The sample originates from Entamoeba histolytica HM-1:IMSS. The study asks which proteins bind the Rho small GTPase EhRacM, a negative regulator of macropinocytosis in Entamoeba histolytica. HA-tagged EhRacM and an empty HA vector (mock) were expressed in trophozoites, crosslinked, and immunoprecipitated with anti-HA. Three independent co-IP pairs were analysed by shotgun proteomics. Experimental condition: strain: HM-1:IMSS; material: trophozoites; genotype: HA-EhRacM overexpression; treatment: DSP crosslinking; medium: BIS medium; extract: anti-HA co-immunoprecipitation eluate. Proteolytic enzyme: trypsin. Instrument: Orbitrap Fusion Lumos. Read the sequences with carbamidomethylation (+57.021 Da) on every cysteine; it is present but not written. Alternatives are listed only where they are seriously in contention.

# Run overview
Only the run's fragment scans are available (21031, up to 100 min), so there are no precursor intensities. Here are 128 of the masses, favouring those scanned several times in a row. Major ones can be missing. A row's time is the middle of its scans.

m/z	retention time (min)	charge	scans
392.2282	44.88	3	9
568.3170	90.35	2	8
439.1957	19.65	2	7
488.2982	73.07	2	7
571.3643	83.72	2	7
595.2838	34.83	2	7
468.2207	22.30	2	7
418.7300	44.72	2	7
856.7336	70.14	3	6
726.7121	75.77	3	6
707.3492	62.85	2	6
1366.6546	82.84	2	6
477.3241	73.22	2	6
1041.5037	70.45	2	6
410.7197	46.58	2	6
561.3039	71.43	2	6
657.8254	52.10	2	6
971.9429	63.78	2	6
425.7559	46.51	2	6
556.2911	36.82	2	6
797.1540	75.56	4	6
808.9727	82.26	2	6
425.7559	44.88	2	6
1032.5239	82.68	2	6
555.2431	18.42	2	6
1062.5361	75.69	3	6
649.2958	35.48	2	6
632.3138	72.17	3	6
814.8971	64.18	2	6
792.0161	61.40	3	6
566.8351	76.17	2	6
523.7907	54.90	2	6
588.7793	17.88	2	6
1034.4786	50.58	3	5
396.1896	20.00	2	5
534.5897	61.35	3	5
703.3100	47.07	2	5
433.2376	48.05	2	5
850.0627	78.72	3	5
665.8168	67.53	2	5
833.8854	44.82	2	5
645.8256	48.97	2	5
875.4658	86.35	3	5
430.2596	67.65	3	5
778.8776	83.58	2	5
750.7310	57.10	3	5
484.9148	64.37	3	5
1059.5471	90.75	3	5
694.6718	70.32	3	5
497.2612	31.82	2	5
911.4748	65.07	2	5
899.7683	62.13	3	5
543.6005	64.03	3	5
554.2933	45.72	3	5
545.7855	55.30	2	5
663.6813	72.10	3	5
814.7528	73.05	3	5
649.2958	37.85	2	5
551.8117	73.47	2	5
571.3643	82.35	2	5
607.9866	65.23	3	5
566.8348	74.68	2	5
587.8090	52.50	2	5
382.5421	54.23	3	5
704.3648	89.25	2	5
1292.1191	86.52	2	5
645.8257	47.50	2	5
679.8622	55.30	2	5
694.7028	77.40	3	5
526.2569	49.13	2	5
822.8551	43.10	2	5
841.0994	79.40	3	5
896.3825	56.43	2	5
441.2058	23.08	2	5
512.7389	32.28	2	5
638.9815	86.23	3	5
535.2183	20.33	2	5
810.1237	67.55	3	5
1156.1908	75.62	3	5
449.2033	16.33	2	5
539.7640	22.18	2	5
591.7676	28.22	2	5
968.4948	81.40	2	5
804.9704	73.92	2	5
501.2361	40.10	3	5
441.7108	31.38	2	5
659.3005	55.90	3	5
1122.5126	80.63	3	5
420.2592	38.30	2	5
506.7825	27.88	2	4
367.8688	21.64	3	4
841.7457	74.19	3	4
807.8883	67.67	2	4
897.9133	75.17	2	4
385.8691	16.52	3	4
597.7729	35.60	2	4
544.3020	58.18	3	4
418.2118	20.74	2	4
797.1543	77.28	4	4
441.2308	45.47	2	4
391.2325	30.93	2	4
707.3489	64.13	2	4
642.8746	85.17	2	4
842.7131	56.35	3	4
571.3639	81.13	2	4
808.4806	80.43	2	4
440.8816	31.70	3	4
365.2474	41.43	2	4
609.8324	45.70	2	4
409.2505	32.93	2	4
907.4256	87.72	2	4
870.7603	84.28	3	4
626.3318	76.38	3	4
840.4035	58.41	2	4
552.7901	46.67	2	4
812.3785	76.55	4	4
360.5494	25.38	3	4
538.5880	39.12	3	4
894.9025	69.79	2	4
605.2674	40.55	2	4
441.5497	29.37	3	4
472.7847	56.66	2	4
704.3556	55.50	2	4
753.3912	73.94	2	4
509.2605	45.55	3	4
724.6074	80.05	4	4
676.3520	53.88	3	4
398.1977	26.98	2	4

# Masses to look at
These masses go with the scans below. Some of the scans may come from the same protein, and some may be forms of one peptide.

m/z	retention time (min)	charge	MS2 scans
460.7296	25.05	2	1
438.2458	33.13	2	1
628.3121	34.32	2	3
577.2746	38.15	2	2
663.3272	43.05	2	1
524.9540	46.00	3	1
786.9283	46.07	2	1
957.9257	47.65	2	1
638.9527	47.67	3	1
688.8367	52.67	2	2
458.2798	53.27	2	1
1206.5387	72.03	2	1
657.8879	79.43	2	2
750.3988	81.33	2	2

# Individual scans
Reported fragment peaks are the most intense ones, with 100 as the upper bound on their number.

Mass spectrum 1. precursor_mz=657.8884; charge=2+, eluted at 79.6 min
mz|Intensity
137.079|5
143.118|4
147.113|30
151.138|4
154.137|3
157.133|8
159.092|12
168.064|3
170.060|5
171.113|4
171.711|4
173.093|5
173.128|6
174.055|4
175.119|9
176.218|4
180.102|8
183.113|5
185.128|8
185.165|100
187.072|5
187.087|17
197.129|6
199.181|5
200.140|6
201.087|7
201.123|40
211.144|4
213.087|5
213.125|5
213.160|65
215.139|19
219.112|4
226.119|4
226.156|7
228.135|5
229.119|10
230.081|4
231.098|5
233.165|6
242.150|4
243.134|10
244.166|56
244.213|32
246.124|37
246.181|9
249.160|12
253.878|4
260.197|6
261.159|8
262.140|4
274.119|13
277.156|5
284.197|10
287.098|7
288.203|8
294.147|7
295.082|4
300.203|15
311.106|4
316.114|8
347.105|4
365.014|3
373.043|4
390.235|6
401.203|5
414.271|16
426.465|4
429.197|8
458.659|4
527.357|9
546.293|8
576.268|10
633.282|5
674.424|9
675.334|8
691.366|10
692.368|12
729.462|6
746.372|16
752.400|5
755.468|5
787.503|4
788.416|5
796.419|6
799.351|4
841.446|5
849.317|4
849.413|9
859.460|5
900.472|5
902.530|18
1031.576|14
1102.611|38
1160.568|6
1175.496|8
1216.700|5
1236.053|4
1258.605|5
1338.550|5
Assignments: [(147.113, "y1"), (185.165, "a2"), (213.160, "b2"), (226.156, "y2-H2O"), (244.166, "y2"), (284.197, "b3"), (316.114, "int(AED)"), (414.271, "y4"), (429.197, "int(LAED)"), (527.357, "y5"), (674.424, "y6"), (787.503, "y7"), (788.416, "b7"), (902.530, "y8"), (1031.576, "y9"), (1102.611, "y10")]
Suggested sequence: VLAEDLFIGIPK (prob. 99%)
Source protein: proton-translocating NAD(P)(+) transhydrogenase (EHI_014030, A0A8U0WPM4)

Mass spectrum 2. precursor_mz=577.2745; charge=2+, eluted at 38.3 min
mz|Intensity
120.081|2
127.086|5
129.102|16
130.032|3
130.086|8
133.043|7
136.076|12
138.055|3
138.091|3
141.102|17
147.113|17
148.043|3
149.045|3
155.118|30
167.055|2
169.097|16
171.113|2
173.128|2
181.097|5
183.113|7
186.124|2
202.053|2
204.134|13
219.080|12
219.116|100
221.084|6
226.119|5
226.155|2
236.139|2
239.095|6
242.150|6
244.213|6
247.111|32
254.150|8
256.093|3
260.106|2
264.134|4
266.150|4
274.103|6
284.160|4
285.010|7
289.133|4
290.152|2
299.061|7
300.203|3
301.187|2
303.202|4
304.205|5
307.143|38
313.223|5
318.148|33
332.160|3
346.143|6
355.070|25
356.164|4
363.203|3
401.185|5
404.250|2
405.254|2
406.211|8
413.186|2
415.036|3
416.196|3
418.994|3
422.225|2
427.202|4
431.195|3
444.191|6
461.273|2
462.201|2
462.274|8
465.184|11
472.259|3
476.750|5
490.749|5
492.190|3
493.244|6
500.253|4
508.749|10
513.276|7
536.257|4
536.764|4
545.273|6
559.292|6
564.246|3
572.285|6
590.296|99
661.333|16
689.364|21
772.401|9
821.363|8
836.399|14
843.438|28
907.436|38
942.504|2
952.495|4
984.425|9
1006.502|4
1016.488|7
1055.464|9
Assignments: [(129.102, "y1-H2O"), (130.086, "y1-NH3"), (133.043, "imm C(cam)"), (147.113, "y1"), (171.113, "int(VA)"), (183.113, "b2-CH4SO"), (219.080, "int(AM[Oxidation])"), (219.116, "a2"), (247.111, "b2"), (254.150, "b3-CH4SO"), (260.106, "int(VC)"), (266.150, "int(VPS-H2O)"), (284.160, "int(VPS)"), (289.133, "y2-H2O"), (290.152, "a3"), (307.143, "y2"), (318.148, "b3"), (401.185, "b4-CH4SO"), (406.211, "y3"), (431.195, "int(M[Oxidation]VPS)"), (444.191, "int(PSVC)"), (465.184, "b4"), (493.244, "y4"), (500.253, "b5-CH4SO"), (536.257, "a5"), (545.273, "precursor-CH4SO++"), (564.246, "b5"), (572.285, "y5-H2O"), (590.296, "y5"), (689.364, "y6"), (772.401, "y7-CH4SO"), (836.399, "y7"), (843.438, "y8-CH4SO"), (907.436, "y8"), (942.504, "y9-CH4SO"), (1006.502, "y9")]
Suggested sequence: M[Oxidation]VAM[Oxidation]VPSVCK (prob. 99%)
Source protein: proton-translocating NAD(P)(+) transhydrogenase (EHI_014030, A0A8U0WPM4)

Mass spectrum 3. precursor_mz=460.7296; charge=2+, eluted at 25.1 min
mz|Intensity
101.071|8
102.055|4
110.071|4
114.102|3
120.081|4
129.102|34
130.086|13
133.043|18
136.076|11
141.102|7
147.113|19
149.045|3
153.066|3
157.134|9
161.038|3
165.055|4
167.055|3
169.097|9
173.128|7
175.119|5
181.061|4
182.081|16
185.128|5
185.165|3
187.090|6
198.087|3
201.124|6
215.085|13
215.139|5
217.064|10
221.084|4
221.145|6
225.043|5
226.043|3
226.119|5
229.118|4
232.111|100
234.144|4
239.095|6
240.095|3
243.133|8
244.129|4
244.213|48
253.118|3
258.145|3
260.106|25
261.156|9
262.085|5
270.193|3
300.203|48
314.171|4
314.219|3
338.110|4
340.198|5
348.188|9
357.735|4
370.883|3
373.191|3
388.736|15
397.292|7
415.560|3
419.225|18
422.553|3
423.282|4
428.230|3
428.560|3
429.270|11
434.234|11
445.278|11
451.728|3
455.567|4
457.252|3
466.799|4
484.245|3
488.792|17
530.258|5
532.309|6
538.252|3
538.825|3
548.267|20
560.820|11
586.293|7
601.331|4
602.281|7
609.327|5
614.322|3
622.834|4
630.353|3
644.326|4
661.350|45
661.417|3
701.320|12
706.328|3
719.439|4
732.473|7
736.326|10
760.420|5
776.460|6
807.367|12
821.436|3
Assignments: [(102.055, "imm E"), (129.102, "y1-H2O"), (130.086, "y1-NH3"), (133.043, "a1"), (147.113, "y1"), (232.111, "a2"), (244.129, "y2-NH3"), (260.106, "b2"), (261.156, "y2"), (314.171, "int(IEA)"), (348.188, "y3"), (373.191, "b3"), (419.225, "y4"), (451.728, "precursor-H2O++"), (530.258, "y5-H2O"), (548.267, "y5"), (644.326, "y6-NH3"), (661.350, "y6"), (760.420, "y7")]
Suggested sequence: CVIEASNK (prob. 99%)
Source protein: proton-translocating NAD(P)(+) transhydrogenase (EHI_014030, A0A8U0WPM4)

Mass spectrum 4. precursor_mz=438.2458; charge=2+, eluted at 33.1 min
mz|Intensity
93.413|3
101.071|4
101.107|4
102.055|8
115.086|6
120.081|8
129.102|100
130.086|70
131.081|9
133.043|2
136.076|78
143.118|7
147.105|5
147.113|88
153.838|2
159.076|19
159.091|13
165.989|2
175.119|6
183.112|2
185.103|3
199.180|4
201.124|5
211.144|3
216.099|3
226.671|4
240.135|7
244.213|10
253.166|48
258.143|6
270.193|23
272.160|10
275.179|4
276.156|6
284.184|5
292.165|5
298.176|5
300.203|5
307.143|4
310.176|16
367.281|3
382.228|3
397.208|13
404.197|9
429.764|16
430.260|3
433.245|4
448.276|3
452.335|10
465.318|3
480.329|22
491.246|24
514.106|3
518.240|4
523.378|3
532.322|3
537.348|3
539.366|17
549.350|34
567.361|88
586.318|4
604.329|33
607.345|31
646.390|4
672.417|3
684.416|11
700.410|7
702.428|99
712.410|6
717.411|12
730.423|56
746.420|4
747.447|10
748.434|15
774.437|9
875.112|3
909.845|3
Assignments: [(101.071, "imm Q"), (101.107, "imm K"), (102.055, "imm E"), (129.102, "y1-H2O"), (130.086, "y1-NH3"), (131.081, "a2"), (147.113, "y1"), (159.076, "b2"), (258.143, "y2-H2O"), (272.160, "b3"), (276.156, "y2"), (491.246, "y4"), (586.318, "y5-H2O"), (604.329, "y5"), (717.411, "y6"), (774.437, "y7")]
Suggested sequence: TGLLSQEK (prob. 99%)
Source protein: proton-translocating NAD(P)(+) transhydrogenase (EHI_014030, A0A8U0WPM4)

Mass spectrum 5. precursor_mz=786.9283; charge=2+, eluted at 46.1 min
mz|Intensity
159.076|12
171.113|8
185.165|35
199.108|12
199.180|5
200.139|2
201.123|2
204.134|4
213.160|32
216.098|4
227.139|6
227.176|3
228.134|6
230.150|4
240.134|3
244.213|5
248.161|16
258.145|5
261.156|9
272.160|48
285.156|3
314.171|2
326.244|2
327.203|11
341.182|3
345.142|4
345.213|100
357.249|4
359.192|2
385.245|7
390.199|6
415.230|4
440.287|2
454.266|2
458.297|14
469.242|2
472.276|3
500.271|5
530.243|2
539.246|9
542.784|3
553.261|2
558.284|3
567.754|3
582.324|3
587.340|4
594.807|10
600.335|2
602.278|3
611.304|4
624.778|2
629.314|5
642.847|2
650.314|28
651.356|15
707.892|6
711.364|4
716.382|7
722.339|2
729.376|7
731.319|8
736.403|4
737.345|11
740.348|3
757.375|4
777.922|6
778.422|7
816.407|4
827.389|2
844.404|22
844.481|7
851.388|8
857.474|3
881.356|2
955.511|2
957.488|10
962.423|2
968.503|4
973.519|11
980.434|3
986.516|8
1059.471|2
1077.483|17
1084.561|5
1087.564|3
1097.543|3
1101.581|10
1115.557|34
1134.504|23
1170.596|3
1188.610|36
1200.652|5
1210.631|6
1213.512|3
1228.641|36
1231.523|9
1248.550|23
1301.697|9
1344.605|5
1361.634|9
Relative to scan 4, this peptide measures about 697.37 Da heavier. The peaks in common include scan 4's b2 and b3. Shifted by that mass: that scan's y1 to 844.481 (y7 here), y2 to 973.519 (y8 here), y4 to 1188.610 (y10 here), y5 to 1301.697 (y11 here).
Assignments: [(159.076, "b2"), (171.113, "int(GL)"), (199.108, "int(PT)"), (199.180, "int(LL-CO)"), (201.123, "int(LS)"), (216.098, "int(SQ)"), (227.176, "int(LL)"), (230.150, "y2-H2O"), (240.134, "int(EK-H2O)"), (248.161, "y2"), (258.145, "int(EK)"), (272.160, "b3"), (327.203, "y3-H2O"), (345.142, "int(SQE)"), (345.213, "y3"), (357.249, "a4"), (385.245, "b4"), (440.287, "y4-H2O"), (454.266, "b5-H2O"), (458.297, "y4"), (472.276, "b5"), (500.271, "int(KEEI)"), (542.784, "y9-NH3++"), (558.284, "b10++"), (582.324, "b6-H2O"), (587.340, "y5"), (594.807, "y10++"), (600.335, "b6"), (651.356, "y11++"), (707.892, "y12++"), (711.364, "b7-H2O"), (716.382, "y6"), (729.376, "b7"), (736.403, "y13++"), (777.922, "precursor-H2O++"), (778.422, "precursor-H2O++ isotope"), (844.481, "y7"), (857.474, "b8"), (955.511, "y8-H2O"), (968.503, "b9-H2O"), (973.519, "y8"), (986.516, "b9"), (1084.561, "y9-NH3"), (1087.564, "a10"), (1097.543, "b10-H2O"), (1101.581, "y9"), (1115.557, "b10"), (1170.596, "y10-H2O"), (1188.610, "y10"), (1200.652, "a11"), (1210.631, "b11-H2O"), (1228.641, "b11"), (1301.697, "y11")]
Suggested sequence: TGLLSQEKEEIPTK (prob. 99%)
Source protein: proton-translocating NAD(P)(+) transhydrogenase (EHI_014030, A0A8U0WPM4)
Further peaks fit a co-eluting peptide: VIINGPENSPYEGGK [z=2] - y2 204.134, b2 213.160, y3 261.156, b3 326.244, y4 390.199, y5 553.261, y6 650.314, y7 737.345, y8 851.388, y9 980.434, y10 1077.483, y11 1134.504, y12 1248.550, y13 1361.634

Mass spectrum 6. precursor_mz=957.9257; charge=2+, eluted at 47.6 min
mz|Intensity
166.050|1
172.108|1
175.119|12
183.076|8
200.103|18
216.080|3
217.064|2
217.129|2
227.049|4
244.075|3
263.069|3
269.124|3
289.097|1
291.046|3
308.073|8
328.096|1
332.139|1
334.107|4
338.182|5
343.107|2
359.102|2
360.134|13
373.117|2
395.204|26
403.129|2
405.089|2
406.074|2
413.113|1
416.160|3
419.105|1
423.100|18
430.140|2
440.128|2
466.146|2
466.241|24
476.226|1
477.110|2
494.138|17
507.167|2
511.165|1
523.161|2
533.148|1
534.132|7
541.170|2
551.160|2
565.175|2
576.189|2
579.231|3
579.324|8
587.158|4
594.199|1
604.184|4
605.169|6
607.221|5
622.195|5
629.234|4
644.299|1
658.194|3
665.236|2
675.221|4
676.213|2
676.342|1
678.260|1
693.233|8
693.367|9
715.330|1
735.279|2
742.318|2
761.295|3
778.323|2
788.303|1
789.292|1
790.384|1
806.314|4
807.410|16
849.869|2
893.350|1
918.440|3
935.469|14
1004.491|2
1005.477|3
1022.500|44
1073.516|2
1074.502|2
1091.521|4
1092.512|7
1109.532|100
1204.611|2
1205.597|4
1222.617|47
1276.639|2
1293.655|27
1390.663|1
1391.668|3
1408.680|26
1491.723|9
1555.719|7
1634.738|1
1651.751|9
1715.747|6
Assignments: [(172.108, "a2"), (175.119, "y1"), (183.076, "b2-NH3"), (200.103, "b2"), (263.069, "int(M[Oxidation]D)"), (289.097, "int(QC)"), (308.073, "int(CM[Oxidation])"), (332.139, "a3"), (334.107, "int(M[Oxidation]DA)"), (338.182, "y2"), (343.107, "b3-NH3"), (360.134, "b3"), (395.204, "y3"), (423.100, "int(CM[Oxidation]D)"), (466.241, "y4"), (494.138, "int(CM[Oxidation]DA)"), (507.167, "b4"), (551.160, "int(QCM[Oxidation]D)"), (579.324, "y5"), (594.199, "a5"), (604.184, "b5-H2O"), (605.169, "b5-NH3"), (622.195, "b5"), (629.234, "b6-CH4SO"), (665.236, "a6"), (675.221, "b6-H2O"), (676.213, "b6-NH3"), (676.342, "y6-NH3"), (693.233, "b6"), (693.367, "y6"), (742.318, "b7-CH4SO"), (778.323, "a7"), (788.303, "b7-H2O"), (789.292, "b7-NH3"), (790.384, "y7-NH3"), (806.314, "b7"), (807.410, "y7"), (849.869, "y15-NH3++"), (893.350, "b8"), (918.440, "y8-NH3"), (935.469, "y8"), (1004.491, "y9-H2O"), (1005.477, "y9-NH3"), (1022.500, "y9"), (1091.521, "y10-H2O"), (1092.512, "y10-NH3"), (1109.532, "y10"), (1204.611, "y11-H2O"), (1205.597, "y11-NH3"), (1222.617, "y11"), (1276.639, "y12-NH3"), (1293.655, "y12"), (1390.663, "y13-H2O"), (1408.680, "y13"), (1491.723, "y14-CH4SO"), (1555.719, "y14"), (1651.751, "y15-CH4SO"), (1715.747, "y15")]
Suggested sequence: AQCM[Oxidation]DALSSQNNLAGYR (prob. 99%)
Source protein: proton-translocating NAD(P)(+) transhydrogenase (EHI_014030, A0A8U0WPM4)

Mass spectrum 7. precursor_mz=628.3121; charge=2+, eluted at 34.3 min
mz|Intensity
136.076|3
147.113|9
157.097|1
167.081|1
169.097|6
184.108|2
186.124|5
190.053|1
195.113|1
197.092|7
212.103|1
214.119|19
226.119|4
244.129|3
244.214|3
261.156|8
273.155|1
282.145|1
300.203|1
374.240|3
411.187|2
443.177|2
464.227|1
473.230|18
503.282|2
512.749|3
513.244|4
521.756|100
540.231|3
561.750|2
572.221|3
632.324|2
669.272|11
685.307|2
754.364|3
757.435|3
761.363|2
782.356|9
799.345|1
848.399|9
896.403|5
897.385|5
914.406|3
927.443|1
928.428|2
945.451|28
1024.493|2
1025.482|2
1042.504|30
Assignments: [(147.113, "y1"), (184.108, "int(NP-CO)"), (186.124, "a2"), (195.113, "int(PP)"), (197.092, "b2-NH3"), (212.103, "int(NP)"), (214.119, "b2"), (244.129, "y2-NH3"), (261.156, "y2"), (282.145, "int(PPS)"), (374.240, "y3"), (411.187, "int(PPSE)"), (443.177, "int(PSEE)"), (464.227, "y8-H2O++"), (473.230, "y8++"), (503.282, "y4"), (512.749, "y9-H2O++"), (513.244, "y9-NH3++"), (521.756, "y9++"), (540.231, "int(PPSEE)"), (572.221, "int(PSEEE)"), (632.324, "y5"), (669.272, "int(PPSEEE)"), (685.307, "int(PSEEEI)"), (761.363, "y6"), (848.399, "y7"), (927.443, "y8-H2O"), (928.428, "y8-NH3"), (945.451, "y8"), (1024.493, "y9-H2O"), (1025.482, "y9-NH3"), (1042.504, "y9")]
Suggested sequence: VNPPSEEEINK (prob. 99%)
Source protein: proton-translocating NAD(P)(+) transhydrogenase (EHI_014030, A0A8U0WPM4)

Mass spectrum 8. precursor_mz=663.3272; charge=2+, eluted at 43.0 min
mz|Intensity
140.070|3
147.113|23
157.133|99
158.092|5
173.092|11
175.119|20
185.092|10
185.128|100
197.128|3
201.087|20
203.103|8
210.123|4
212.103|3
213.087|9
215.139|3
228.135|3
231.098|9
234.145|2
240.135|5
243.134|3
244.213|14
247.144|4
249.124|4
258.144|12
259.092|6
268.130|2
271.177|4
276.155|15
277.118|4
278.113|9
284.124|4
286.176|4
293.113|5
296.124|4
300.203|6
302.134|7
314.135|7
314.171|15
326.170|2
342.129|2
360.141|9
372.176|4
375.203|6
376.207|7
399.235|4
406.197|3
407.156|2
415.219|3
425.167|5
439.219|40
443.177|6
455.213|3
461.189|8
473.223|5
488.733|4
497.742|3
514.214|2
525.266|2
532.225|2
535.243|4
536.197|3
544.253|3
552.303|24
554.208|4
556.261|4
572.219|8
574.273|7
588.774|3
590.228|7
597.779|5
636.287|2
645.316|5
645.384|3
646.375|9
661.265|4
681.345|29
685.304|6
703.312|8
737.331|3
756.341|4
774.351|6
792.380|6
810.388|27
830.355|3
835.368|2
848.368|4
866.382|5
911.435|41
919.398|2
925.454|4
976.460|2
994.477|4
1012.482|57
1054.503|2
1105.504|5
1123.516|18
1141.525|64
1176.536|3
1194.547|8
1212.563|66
Assignments: [(147.113, "y1"), (157.133, "a2"), (173.092, "int(AE-CO)"), (185.092, "int(TT-H2O)"), (185.128, "b2"), (201.087, "int(AE)"), (203.103, "int(TT)"), (213.087, "int(ET-H2O)"), (215.139, "int(EL-CO)"), (231.098, "int(ET)"), (243.134, "int(EL)"), (258.144, "y2-H2O"), (259.092, "int(EE)"), (276.155, "y2"), (284.124, "int(AET-H2O)"), (286.176, "a3"), (293.113, "int(YE)"), (302.134, "int(AET)"), (314.171, "b3"), (342.129, "int(TEE-H2O)"), (360.141, "int(TEE)"), (372.176, "int(EEL)"), (406.197, "int(ELY)"), (415.219, "b4"), (439.219, "y3"), (461.189, "int(ETTE)"), (473.223, "int(TEEL)"), (497.742, "y8-H2O++"), (535.243, "int(EELY)"), (552.303, "y4"), (597.779, "y10-H2O++"), (681.345, "y5"), (756.341, "b7-H2O"), (774.351, "b7"), (792.380, "y6-H2O"), (810.388, "y6"), (911.435, "y7"), (994.477, "y8-H2O"), (1012.482, "y8"), (1123.516, "y9-H2O"), (1141.525, "y9"), (1194.547, "y10-H2O"), (1212.563, "y10")]
Suggested sequence: IAETTEELYEK (prob. 99%)
Source protein: proton-translocating NAD(P)(+) transhydrogenase (EHI_014030, A0A8U0WPM4)

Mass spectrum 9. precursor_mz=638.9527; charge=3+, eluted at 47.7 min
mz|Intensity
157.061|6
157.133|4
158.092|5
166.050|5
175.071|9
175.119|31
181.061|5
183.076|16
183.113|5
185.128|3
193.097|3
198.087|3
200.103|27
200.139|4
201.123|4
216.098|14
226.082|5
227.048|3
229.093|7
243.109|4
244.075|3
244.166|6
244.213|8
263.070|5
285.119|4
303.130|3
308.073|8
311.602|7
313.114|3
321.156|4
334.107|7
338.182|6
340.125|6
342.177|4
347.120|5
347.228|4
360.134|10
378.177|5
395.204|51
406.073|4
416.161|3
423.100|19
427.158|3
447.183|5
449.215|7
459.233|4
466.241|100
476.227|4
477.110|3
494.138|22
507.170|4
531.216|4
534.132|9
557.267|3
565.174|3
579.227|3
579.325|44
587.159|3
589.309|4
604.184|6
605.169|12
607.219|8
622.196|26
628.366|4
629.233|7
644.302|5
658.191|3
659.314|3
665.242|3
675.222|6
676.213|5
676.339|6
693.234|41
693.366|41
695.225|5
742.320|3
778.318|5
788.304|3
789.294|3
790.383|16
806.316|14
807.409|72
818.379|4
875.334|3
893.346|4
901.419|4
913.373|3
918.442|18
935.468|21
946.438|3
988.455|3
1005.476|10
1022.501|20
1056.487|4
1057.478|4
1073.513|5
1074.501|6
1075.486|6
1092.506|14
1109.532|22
The same neutral mass as scan 6, at another charge and at about the same time. Recurring here: scan 6's y3, y4, y5, y6, y7, y8, y9 and y10.
Assignments: [(157.061, "int(SS-H2O)"), (157.133, "int(AL-CO)"), (158.092, "y1-NH3"), (175.071, "int(SS)"), (175.119, "y1"), (183.076, "b2-NH3"), (183.113, "int(LS-H2O)"), (185.128, "int(AL)"), (198.087, "int(SQ-H2O)"), (200.103, "b2"), (201.123, "int(LS)"), (216.098, "int(SQ)"), (229.093, "int(NN)"), (243.109, "int(QN)"), (263.070, "int(M[Oxidation]D)"), (285.119, "int(SSQ-H2O)"), (303.130, "int(SSQ)"), (308.073, "int(CM[Oxidation])"), (321.156, "y2-NH3"), (334.107, "int(M[Oxidation]DA)"), (338.182, "y2"), (342.177, "int(NNL)"), (360.134, "b3"), (378.177, "y3-NH3"), (395.204, "y3"), (423.100, "int(CM[Oxidation]D)"), (449.215, "y4-NH3"), (466.241, "y4"), (494.138, "int(CM[Oxidation]DA)"), (507.170, "b4"), (579.325, "y5"), (604.184, "b5-H2O"), (605.169, "b5-NH3"), (622.196, "b5"), (629.233, "b6-CH4SO"), (665.242, "a6"), (675.222, "b6-H2O"), (676.213, "b6-NH3"), (676.339, "y6-NH3"), (693.234, "b6"), (693.366, "y6"), (742.320, "b7-CH4SO"), (778.318, "a7"), (788.304, "b7-H2O"), (789.294, "b7-NH3"), (790.383, "y7-NH3"), (806.316, "b7"), (807.409, "y7"), (875.334, "b8-H2O"), (893.346, "b8"), (918.442, "y8-NH3"), (935.468, "y8"), (1005.476, "y9-NH3"), (1022.501, "y9"), (1092.506, "y10-NH3"), (1109.532, "y10")]
Suggested sequence: AQCM[Oxidation]DALSSQNNLAGYR (prob. 99%)
Source protein: proton-translocating NAD(P)(+) transhydrogenase (EHI_014030, A0A8U0WPM4)

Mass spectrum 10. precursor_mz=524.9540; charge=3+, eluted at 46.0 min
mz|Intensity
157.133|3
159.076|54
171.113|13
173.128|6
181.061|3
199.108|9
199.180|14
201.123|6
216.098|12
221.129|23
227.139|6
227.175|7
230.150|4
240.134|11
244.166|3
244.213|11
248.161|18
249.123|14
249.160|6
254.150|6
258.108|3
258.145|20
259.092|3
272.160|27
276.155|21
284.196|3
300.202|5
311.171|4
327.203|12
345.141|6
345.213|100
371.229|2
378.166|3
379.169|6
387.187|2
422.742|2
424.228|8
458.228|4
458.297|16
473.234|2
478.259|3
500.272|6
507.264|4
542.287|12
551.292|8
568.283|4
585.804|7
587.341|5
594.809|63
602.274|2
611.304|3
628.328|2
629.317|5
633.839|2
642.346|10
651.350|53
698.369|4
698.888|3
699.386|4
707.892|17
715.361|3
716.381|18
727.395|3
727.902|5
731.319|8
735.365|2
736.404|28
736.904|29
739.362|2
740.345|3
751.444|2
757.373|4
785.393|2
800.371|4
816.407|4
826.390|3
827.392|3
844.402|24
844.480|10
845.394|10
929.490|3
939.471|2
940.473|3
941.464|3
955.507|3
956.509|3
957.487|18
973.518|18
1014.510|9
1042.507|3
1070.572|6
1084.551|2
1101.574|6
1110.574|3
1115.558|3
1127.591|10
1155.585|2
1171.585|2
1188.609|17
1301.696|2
The same neutral mass as scan 5, at another charge and at about the same time. Shared peaks include that scan's y8, y9, y10, y10++, y11, y11++, y12++ and y13++.
Assignments: [(159.076, "b2"), (171.113, "int(GL)"), (173.128, "int(LS-CO)"), (199.108, "int(PT)"), (199.180, "int(LL-CO)"), (201.123, "int(LS)"), (216.098, "int(SQ)"), (227.175, "int(LL)"), (230.150, "y2-H2O"), (240.134, "int(EK-H2O)"), (244.166, "a3"), (248.161, "y2"), (254.150, "b3-H2O"), (258.108, "int(QE)"), (258.145, "int(EK)"), (259.092, "int(EE)"), (272.160, "b3"), (284.196, "int(GLL)"), (327.203, "y3-H2O"), (345.141, "int(SQE)"), (345.213, "y3"), (371.229, "int(GLLS)"), (387.187, "int(EKE)"), (422.742, "y7++"), (458.228, "int(LSQE)"), (458.297, "y4"), (473.234, "int(SQEK)"), (478.259, "y8-H2O++"), (500.272, "int(KEEI)"), (542.287, "y9-H2O++"), (551.292, "y9++"), (585.804, "y10-H2O++"), (587.341, "y5"), (594.809, "y10++"), (642.346, "y11-H2O++"), (651.350, "y11++"), (698.369, "y6-H2O"), (698.888, "y12-H2O++"), (699.386, "y12-NH3++"), (707.892, "y12++"), (716.381, "y6"), (727.395, "y13-H2O++"), (727.902, "y13-H2O++ isotope"), (736.404, "y13++"), (736.904, "y13++ isotope"), (844.480, "y7"), (955.507, "y8-H2O"), (956.509, "y8-H2O isotope"), (973.518, "y8"), (1084.551, "y9-NH3"), (1101.574, "y9"), (1115.558, "b10"), (1171.585, "y10-NH3"), (1188.609, "y10"), (1301.696, "y11")]
Suggested sequence: TGLLSQEKEEIPTK (prob. 99%)
Source protein: proton-translocating NAD(P)(+) transhydrogenase (EHI_014030, A0A8U0WPM4)

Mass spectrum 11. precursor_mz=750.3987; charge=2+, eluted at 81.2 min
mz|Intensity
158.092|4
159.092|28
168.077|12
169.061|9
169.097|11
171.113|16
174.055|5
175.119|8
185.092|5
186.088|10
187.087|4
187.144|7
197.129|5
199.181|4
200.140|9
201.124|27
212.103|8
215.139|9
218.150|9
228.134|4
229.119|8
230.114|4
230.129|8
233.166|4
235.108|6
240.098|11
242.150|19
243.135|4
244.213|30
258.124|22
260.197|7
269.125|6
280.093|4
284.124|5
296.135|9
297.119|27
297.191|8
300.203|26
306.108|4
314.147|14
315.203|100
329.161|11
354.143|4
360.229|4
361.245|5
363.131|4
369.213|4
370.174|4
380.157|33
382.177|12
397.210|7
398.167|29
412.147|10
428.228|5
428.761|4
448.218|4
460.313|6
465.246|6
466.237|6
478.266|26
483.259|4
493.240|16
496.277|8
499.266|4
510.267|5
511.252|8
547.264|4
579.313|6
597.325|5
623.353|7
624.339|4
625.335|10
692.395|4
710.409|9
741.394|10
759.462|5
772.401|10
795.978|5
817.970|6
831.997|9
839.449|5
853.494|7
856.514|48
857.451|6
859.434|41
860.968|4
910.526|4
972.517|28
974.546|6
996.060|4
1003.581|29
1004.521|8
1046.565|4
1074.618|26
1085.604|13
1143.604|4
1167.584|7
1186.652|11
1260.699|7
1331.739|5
Assignments: [(158.092, "a2"), (168.077, "b2-H2O"), (169.061, "b2-NH3"), (169.097, "int(PA)"), (186.088, "b2"), (187.144, "int(TL-CO)"), (197.129, "int(TL-H2O)"), (200.140, "y2-H2O"), (201.124, "y2-NH3"), (212.103, "int(QT-H2O)"), (215.139, "int(TL)"), (218.150, "y2"), (230.114, "int(QT)"), (235.108, "int(SF)"), (296.135, "b3-H2O"), (297.119, "b3-NH3"), (297.191, "y3-H2O"), (314.147, "b3"), (315.203, "y3"), (382.177, "int(SFF)"), (398.167, "b4-NH3"), (478.266, "y4"), (510.267, "b5-H2O"), (511.252, "b5-NH3"), (623.353, "b6-H2O"), (624.339, "b6-NH3"), (625.335, "y5"), (741.394, "precursor-H2O++"), (772.401, "y6"), (857.451, "b8-H2O"), (859.434, "y7"), (972.517, "y8"), (1004.521, "b9-H2O"), (1085.604, "y9"), (1167.584, "b10-H2O"), (1186.652, "y10")]
Suggested sequence: QGQTLISFFYPAK (prob. 99%)
Source protein: proton-translocating NAD(P)(+) transhydrogenase (EHI_014030, A0A8U0WPM4)

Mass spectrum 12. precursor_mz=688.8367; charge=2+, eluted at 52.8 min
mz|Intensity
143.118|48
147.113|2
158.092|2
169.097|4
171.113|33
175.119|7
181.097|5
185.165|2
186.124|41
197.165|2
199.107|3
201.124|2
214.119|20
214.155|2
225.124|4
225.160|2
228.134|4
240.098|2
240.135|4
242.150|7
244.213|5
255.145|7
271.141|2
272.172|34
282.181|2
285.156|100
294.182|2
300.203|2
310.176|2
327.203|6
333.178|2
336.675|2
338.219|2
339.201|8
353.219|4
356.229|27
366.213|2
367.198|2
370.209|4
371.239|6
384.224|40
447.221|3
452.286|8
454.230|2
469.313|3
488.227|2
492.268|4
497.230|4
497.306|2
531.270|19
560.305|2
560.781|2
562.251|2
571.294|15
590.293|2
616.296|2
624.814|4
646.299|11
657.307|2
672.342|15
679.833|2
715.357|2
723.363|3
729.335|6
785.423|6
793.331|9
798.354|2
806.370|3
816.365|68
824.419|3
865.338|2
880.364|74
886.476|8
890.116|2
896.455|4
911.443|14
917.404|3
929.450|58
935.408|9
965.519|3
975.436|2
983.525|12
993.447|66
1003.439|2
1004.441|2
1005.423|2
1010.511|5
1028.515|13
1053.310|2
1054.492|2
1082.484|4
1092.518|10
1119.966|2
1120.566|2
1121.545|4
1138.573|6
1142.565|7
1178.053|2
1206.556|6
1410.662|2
Assignments: [(143.118, "a2"), (158.092, "y1-NH3"), (171.113, "b2"), (175.119, "y1"), (186.124, "int(NV-CO)"), (201.124, "int(IS)"), (214.119, "int(NV)"), (228.134, "int(IN)"), (255.145, "y2-NH3"), (272.172, "y2"), (285.156, "b3"), (327.203, "int(INV)"), (356.229, "a4"), (366.213, "b4-H2O"), (367.198, "b4-NH3"), (371.239, "y3"), (384.224, "b4"), (469.313, "a5"), (488.227, "y8-H2O++"), (497.230, "y8++"), (497.306, "b5"), (531.270, "y4"), (646.299, "y5"), (679.833, "precursor-H2O++"), (729.335, "y6-CH4SO"), (793.331, "y6"), (816.365, "y7-CH4SO"), (880.364, "y7"), (929.450, "y8-CH4SO"), (975.436, "y8-H2O"), (993.447, "y8"), (1028.515, "y9-CH4SO"), (1092.518, "y9"), (1142.565, "y10-CH4SO"), (1206.556, "y10")]
Suggested sequence: GINVISM[Oxidation]DCVPR (prob. 99%)
Source protein: proton-translocating NAD(P)(+) transhydrogenase (EHI_014030, A0A8U0WPM4)
Further peaks fit a co-eluting peptide: KTCTVSEEFPTITPNQGR [z=3] - y5 571.294, b5 590.293, y6 672.342, y7 785.423, b7 806.370, y8 886.476, b8 935.408, y9 983.525, b9 1082.484

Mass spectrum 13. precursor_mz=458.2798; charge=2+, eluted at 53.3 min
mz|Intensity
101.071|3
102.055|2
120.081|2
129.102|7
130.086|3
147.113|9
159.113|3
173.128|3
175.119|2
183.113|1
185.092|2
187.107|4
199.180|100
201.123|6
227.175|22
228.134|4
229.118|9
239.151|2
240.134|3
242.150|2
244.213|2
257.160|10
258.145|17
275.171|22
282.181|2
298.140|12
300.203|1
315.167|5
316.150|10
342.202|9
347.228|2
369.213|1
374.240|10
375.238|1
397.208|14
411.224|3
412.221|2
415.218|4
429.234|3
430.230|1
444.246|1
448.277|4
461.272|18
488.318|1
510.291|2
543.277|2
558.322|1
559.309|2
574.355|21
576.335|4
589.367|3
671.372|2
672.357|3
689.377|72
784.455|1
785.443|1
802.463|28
Assignments: [(101.071, "imm Q"), (129.102, "y1-H2O"), (130.086, "y1-NH3"), (147.113, "y1"), (159.113, "int(SV-CO)"), (173.128, "int(LS-CO)"), (183.113, "int(LS-H2O)"), (187.107, "int(SV)"), (199.180, "a2"), (201.123, "int(LS)"), (227.175, "b2"), (228.134, "int(VQ)"), (229.118, "int(LD)"), (257.160, "y2-H2O"), (258.145, "y2-NH3"), (275.171, "y2"), (298.140, "int(DLS-H2O)"), (315.167, "int(SVQ)"), (316.150, "int(DLS)"), (342.202, "b3"), (374.240, "y3"), (415.218, "int(DLSV)"), (429.234, "int(LDLS)"), (444.246, "y4-NH3"), (461.272, "y4"), (574.355, "y5"), (671.372, "y6-H2O"), (672.357, "y6-NH3"), (689.377, "y6"), (784.455, "y7-H2O"), (785.443, "y7-NH3"), (802.463, "y7")]
Suggested sequence: LLDLSVQK (prob. 99%)
Source protein: proton-translocating NAD(P)(+) transhydrogenase (EHI_014030, A0A8U0WPM4)

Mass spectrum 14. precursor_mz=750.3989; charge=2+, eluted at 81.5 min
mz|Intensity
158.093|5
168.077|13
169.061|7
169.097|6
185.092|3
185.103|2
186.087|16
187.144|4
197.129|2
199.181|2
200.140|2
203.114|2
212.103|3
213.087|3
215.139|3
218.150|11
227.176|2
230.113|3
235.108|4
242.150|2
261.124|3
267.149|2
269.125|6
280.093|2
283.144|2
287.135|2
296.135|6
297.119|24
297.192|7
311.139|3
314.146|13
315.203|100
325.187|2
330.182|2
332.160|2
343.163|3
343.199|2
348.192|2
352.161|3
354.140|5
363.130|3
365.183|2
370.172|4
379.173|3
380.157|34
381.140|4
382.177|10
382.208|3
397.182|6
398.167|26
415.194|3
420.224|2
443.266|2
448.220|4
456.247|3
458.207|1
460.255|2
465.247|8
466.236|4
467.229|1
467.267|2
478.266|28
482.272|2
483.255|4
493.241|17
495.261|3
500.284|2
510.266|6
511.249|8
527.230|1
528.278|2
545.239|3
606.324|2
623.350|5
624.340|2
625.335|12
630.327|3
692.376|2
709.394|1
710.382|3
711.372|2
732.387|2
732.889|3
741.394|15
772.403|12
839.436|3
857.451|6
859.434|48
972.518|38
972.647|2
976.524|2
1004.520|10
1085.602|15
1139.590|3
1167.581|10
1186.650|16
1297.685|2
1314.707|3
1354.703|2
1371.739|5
The same precursor as scan 11 and at about the same time. Recurring here: that scan's y3, y4, y5, y6, y7, y8, y9 and y10.
Assignments: [(158.093, "a2"), (168.077, "b2-H2O"), (169.061, "b2-NH3"), (169.097, "int(PA)"), (186.087, "b2"), (187.144, "int(TL-CO)"), (197.129, "int(TL-H2O)"), (199.181, "int(LI-CO)"), (200.140, "y2-H2O"), (212.103, "int(QT-H2O)"), (215.139, "int(TL)"), (218.150, "y2"), (227.176, "int(LI)"), (230.113, "int(QT)"), (235.108, "int(SF)"), (261.124, "int(YP)"), (269.125, "int(GQT-H2O)"), (283.144, "int(FY-CO)"), (287.135, "int(GQT)"), (296.135, "b3-H2O"), (297.119, "b3-NH3"), (297.192, "y3-H2O"), (311.139, "int(FY)"), (314.146, "b3"), (315.203, "y3"), (325.187, "int(QTL-H2O)"), (330.182, "int(ISF-H2O)"), (332.160, "int(YPA)"), (343.199, "int(QTL)"), (348.192, "int(ISF)"), (382.177, "int(SFF)"), (397.182, "b4-H2O"), (398.167, "b4-NH3"), (415.194, "b4"), (458.207, "int(FFY)"), (460.255, "y4-H2O"), (478.266, "y4"), (495.261, "int(ISFF)"), (500.284, "a5"), (510.266, "b5-H2O"), (511.249, "b5-NH3"), (528.278, "b5"), (545.239, "int(SFFY)"), (623.350, "b6-H2O"), (624.340, "b6-NH3"), (625.335, "y5"), (710.382, "b7-H2O"), (711.372, "b7-NH3"), (741.394, "precursor-H2O++"), (772.403, "y6"), (857.451, "b8-H2O"), (859.434, "y7"), (972.518, "y8"), (1004.520, "b9-H2O"), (1085.602, "y9"), (1167.581, "b10-H2O"), (1186.650, "y10"), (1297.685, "y11-NH3"), (1314.707, "y11"), (1354.703, "y12-NH3"), (1371.739, "y12")]
Suggested sequence: QGQTLISFFYPAK (prob. 99%)
Source protein: proton-translocating NAD(P)(+) transhydrogenase (EHI_014030, A0A8U0WPM4)

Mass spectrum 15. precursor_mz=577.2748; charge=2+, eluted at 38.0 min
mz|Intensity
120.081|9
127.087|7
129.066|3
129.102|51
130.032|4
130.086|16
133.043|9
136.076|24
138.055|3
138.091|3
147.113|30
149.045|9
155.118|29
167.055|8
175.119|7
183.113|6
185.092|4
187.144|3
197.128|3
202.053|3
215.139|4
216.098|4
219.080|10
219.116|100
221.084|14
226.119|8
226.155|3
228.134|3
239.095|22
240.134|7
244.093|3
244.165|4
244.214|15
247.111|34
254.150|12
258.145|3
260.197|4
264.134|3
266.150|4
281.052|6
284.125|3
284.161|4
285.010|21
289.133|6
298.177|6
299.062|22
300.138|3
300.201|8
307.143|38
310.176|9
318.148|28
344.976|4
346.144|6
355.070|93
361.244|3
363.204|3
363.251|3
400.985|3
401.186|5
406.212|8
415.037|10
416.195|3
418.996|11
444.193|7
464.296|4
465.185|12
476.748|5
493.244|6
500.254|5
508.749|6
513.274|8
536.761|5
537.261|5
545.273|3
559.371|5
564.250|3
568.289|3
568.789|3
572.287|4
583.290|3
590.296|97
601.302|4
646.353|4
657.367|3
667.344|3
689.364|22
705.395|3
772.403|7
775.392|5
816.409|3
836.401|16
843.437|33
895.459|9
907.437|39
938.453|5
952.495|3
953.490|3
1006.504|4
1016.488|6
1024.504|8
Same precursor as scan 2 and at about the same time. Shared peaks include scan 2's y2, y3, y4, y5, y6, y7, y8 and y9.
Assignments: [(129.102, "y1-H2O"), (130.086, "y1-NH3"), (133.043, "imm C(cam)"), (147.113, "y1"), (183.113, "b2-CH4SO"), (219.116, "a2"), (247.111, "b2"), (254.150, "b3-CH4SO"), (266.150, "int(VPS-H2O)"), (284.161, "int(VPS)"), (289.133, "y2-H2O"), (300.138, "b3-H2O"), (307.143, "y2"), (318.148, "b3"), (401.186, "b4-CH4SO"), (406.212, "y3"), (444.193, "int(PSVC)"), (465.185, "b4"), (493.244, "y4"), (500.254, "b5-CH4SO"), (545.273, "precursor-CH4SO++"), (564.250, "b5"), (572.287, "y5-H2O"), (590.296, "y5"), (689.364, "y6"), (772.403, "y7-CH4SO"), (836.401, "y7"), (843.437, "y8-CH4SO"), (907.437, "y8"), (1006.504, "y9")]
Suggested sequence: M[Oxidation]VAM[Oxidation]VPSVCK (prob. 99%)
Source protein: proton-translocating NAD(P)(+) transhydrogenase (EHI_014030, A0A8U0WPM4)

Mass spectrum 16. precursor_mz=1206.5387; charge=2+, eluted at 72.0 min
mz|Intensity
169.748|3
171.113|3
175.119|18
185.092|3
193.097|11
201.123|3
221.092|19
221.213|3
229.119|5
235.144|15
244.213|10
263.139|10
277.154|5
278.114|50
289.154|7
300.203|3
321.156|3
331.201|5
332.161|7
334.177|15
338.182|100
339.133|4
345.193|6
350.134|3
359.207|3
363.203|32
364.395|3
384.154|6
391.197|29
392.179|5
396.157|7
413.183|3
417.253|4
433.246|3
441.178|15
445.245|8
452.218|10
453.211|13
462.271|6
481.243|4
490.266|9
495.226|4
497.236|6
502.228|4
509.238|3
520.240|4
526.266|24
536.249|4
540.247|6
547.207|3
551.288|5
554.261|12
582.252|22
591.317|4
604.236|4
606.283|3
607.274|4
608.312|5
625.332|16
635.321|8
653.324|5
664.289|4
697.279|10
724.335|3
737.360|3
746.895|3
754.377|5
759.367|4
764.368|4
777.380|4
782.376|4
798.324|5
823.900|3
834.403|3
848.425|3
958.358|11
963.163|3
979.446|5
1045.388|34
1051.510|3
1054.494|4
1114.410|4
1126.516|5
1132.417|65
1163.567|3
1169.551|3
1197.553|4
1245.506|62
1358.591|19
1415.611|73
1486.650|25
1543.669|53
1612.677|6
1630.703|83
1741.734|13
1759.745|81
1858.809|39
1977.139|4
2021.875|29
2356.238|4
Assignments: [(171.113, "int(GI)"), (175.119, "y1"), (193.097, "a2"), (201.123, "int(LS)"), (221.092, "b2"), (229.119, "int(VE)"), (235.144, "int(YV-CO)"), (263.139, "int(YV)"), (277.154, "int(IY)"), (278.114, "b3"), (321.156, "y2-NH3"), (334.177, "int(YGI)"), (338.182, "y2"), (363.203, "a4"), (391.197, "b4"), (392.179, "int(YVE)"), (433.246, "int(GIYV)"), (453.211, "y3"), (497.236, "int(YGIY)"), (526.266, "a5"), (536.249, "b5-H2O"), (554.261, "b5"), (582.252, "y4"), (625.332, "a6"), (635.321, "b6-H2O"), (653.324, "b6"), (697.279, "y5"), (754.377, "a7"), (764.368, "b7-H2O"), (782.376, "b7"), (798.324, "y6"), (958.358, "y7"), (979.446, "b10-H2O"), (1045.388, "y8"), (1054.494, "b11"), (1114.410, "y9-H2O"), (1132.417, "y9"), (1245.506, "y10"), (1358.591, "y11"), (1415.611, "y12"), (1486.650, "y13"), (1543.669, "y14"), (1612.677, "y15-H2O"), (1630.703, "y15"), (1741.734, "y16-H2O"), (1759.745, "y16"), (1858.809, "y17"), (2021.875, "y18")]
Suggested sequence: GYGIYVESGAGLLSSCTDEDYR (prob. 99%)
Source protein: proton-translocating NAD(P)(+) transhydrogenase (EHI_014030, A0A8U0WPM4)

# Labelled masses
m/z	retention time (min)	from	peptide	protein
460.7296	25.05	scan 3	CVIEASNK	proton-translocating NAD(P)(+) transhydrogenase (A0A8U0WPM4)
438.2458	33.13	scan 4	TGLLSQEK	proton-translocating NAD(P)(+) transhydrogenase (A0A8U0WPM4)
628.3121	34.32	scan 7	VNPPSEEEINK	proton-translocating NAD(P)(+) transhydrogenase (A0A8U0WPM4)
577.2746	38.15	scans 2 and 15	M[Oxidation]VAM[Oxidation]VPSVCK	proton-translocating NAD(P)(+) transhydrogenase (A0A8U0WPM4)
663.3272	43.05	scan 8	IAETTEELYEK	proton-translocating NAD(P)(+) transhydrogenase (A0A8U0WPM4)
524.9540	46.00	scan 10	TGLLSQEKEEIPTK	proton-translocating NAD(P)(+) transhydrogenase (A0A8U0WPM4)
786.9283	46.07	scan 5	TGLLSQEKEEIPTK	proton-translocating NAD(P)(+) transhydrogenase (A0A8U0WPM4)
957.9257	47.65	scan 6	AQCM[Oxidation]DALSSQNNLAGYR	proton-translocating NAD(P)(+) transhydrogenase (A0A8U0WPM4)
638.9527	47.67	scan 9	AQCM[Oxidation]DALSSQNNLAGYR	proton-translocating NAD(P)(+) transhydrogenase (A0A8U0WPM4)
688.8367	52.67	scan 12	GINVISM[Oxidation]DCVPR	proton-translocating NAD(P)(+) transhydrogenase (A0A8U0WPM4)
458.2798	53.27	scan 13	LLDLSVQK	proton-translocating NAD(P)(+) transhydrogenase (A0A8U0WPM4)
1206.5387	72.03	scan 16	GYGIYVESGAGLLSSCTDEDYR	proton-translocating NAD(P)(+) transhydrogenase (A0A8U0WPM4)
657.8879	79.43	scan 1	VLAEDLFIGIPK	proton-translocating NAD(P)(+) transhydrogenase (A0A8U0WPM4)
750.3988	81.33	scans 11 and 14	QGQTLISFFYPAK	proton-translocating NAD(P)(+) transhydrogenase (A0A8U0WPM4)

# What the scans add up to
- Scans 1, 2, 3, 4, 5, 6, 7, 8, 9, 10, 11, 12, 13, 14, 15 and 16: 12 peptides of proton-translocating NAD(P)(+) transhydrogenase (EHI_014030, A0A8U0WPM4). These scans cover residues 546-571, 578-587, 593-614, 620-630, 637-647, 650-662, 666-685 and 689-713 of its 1083 residues.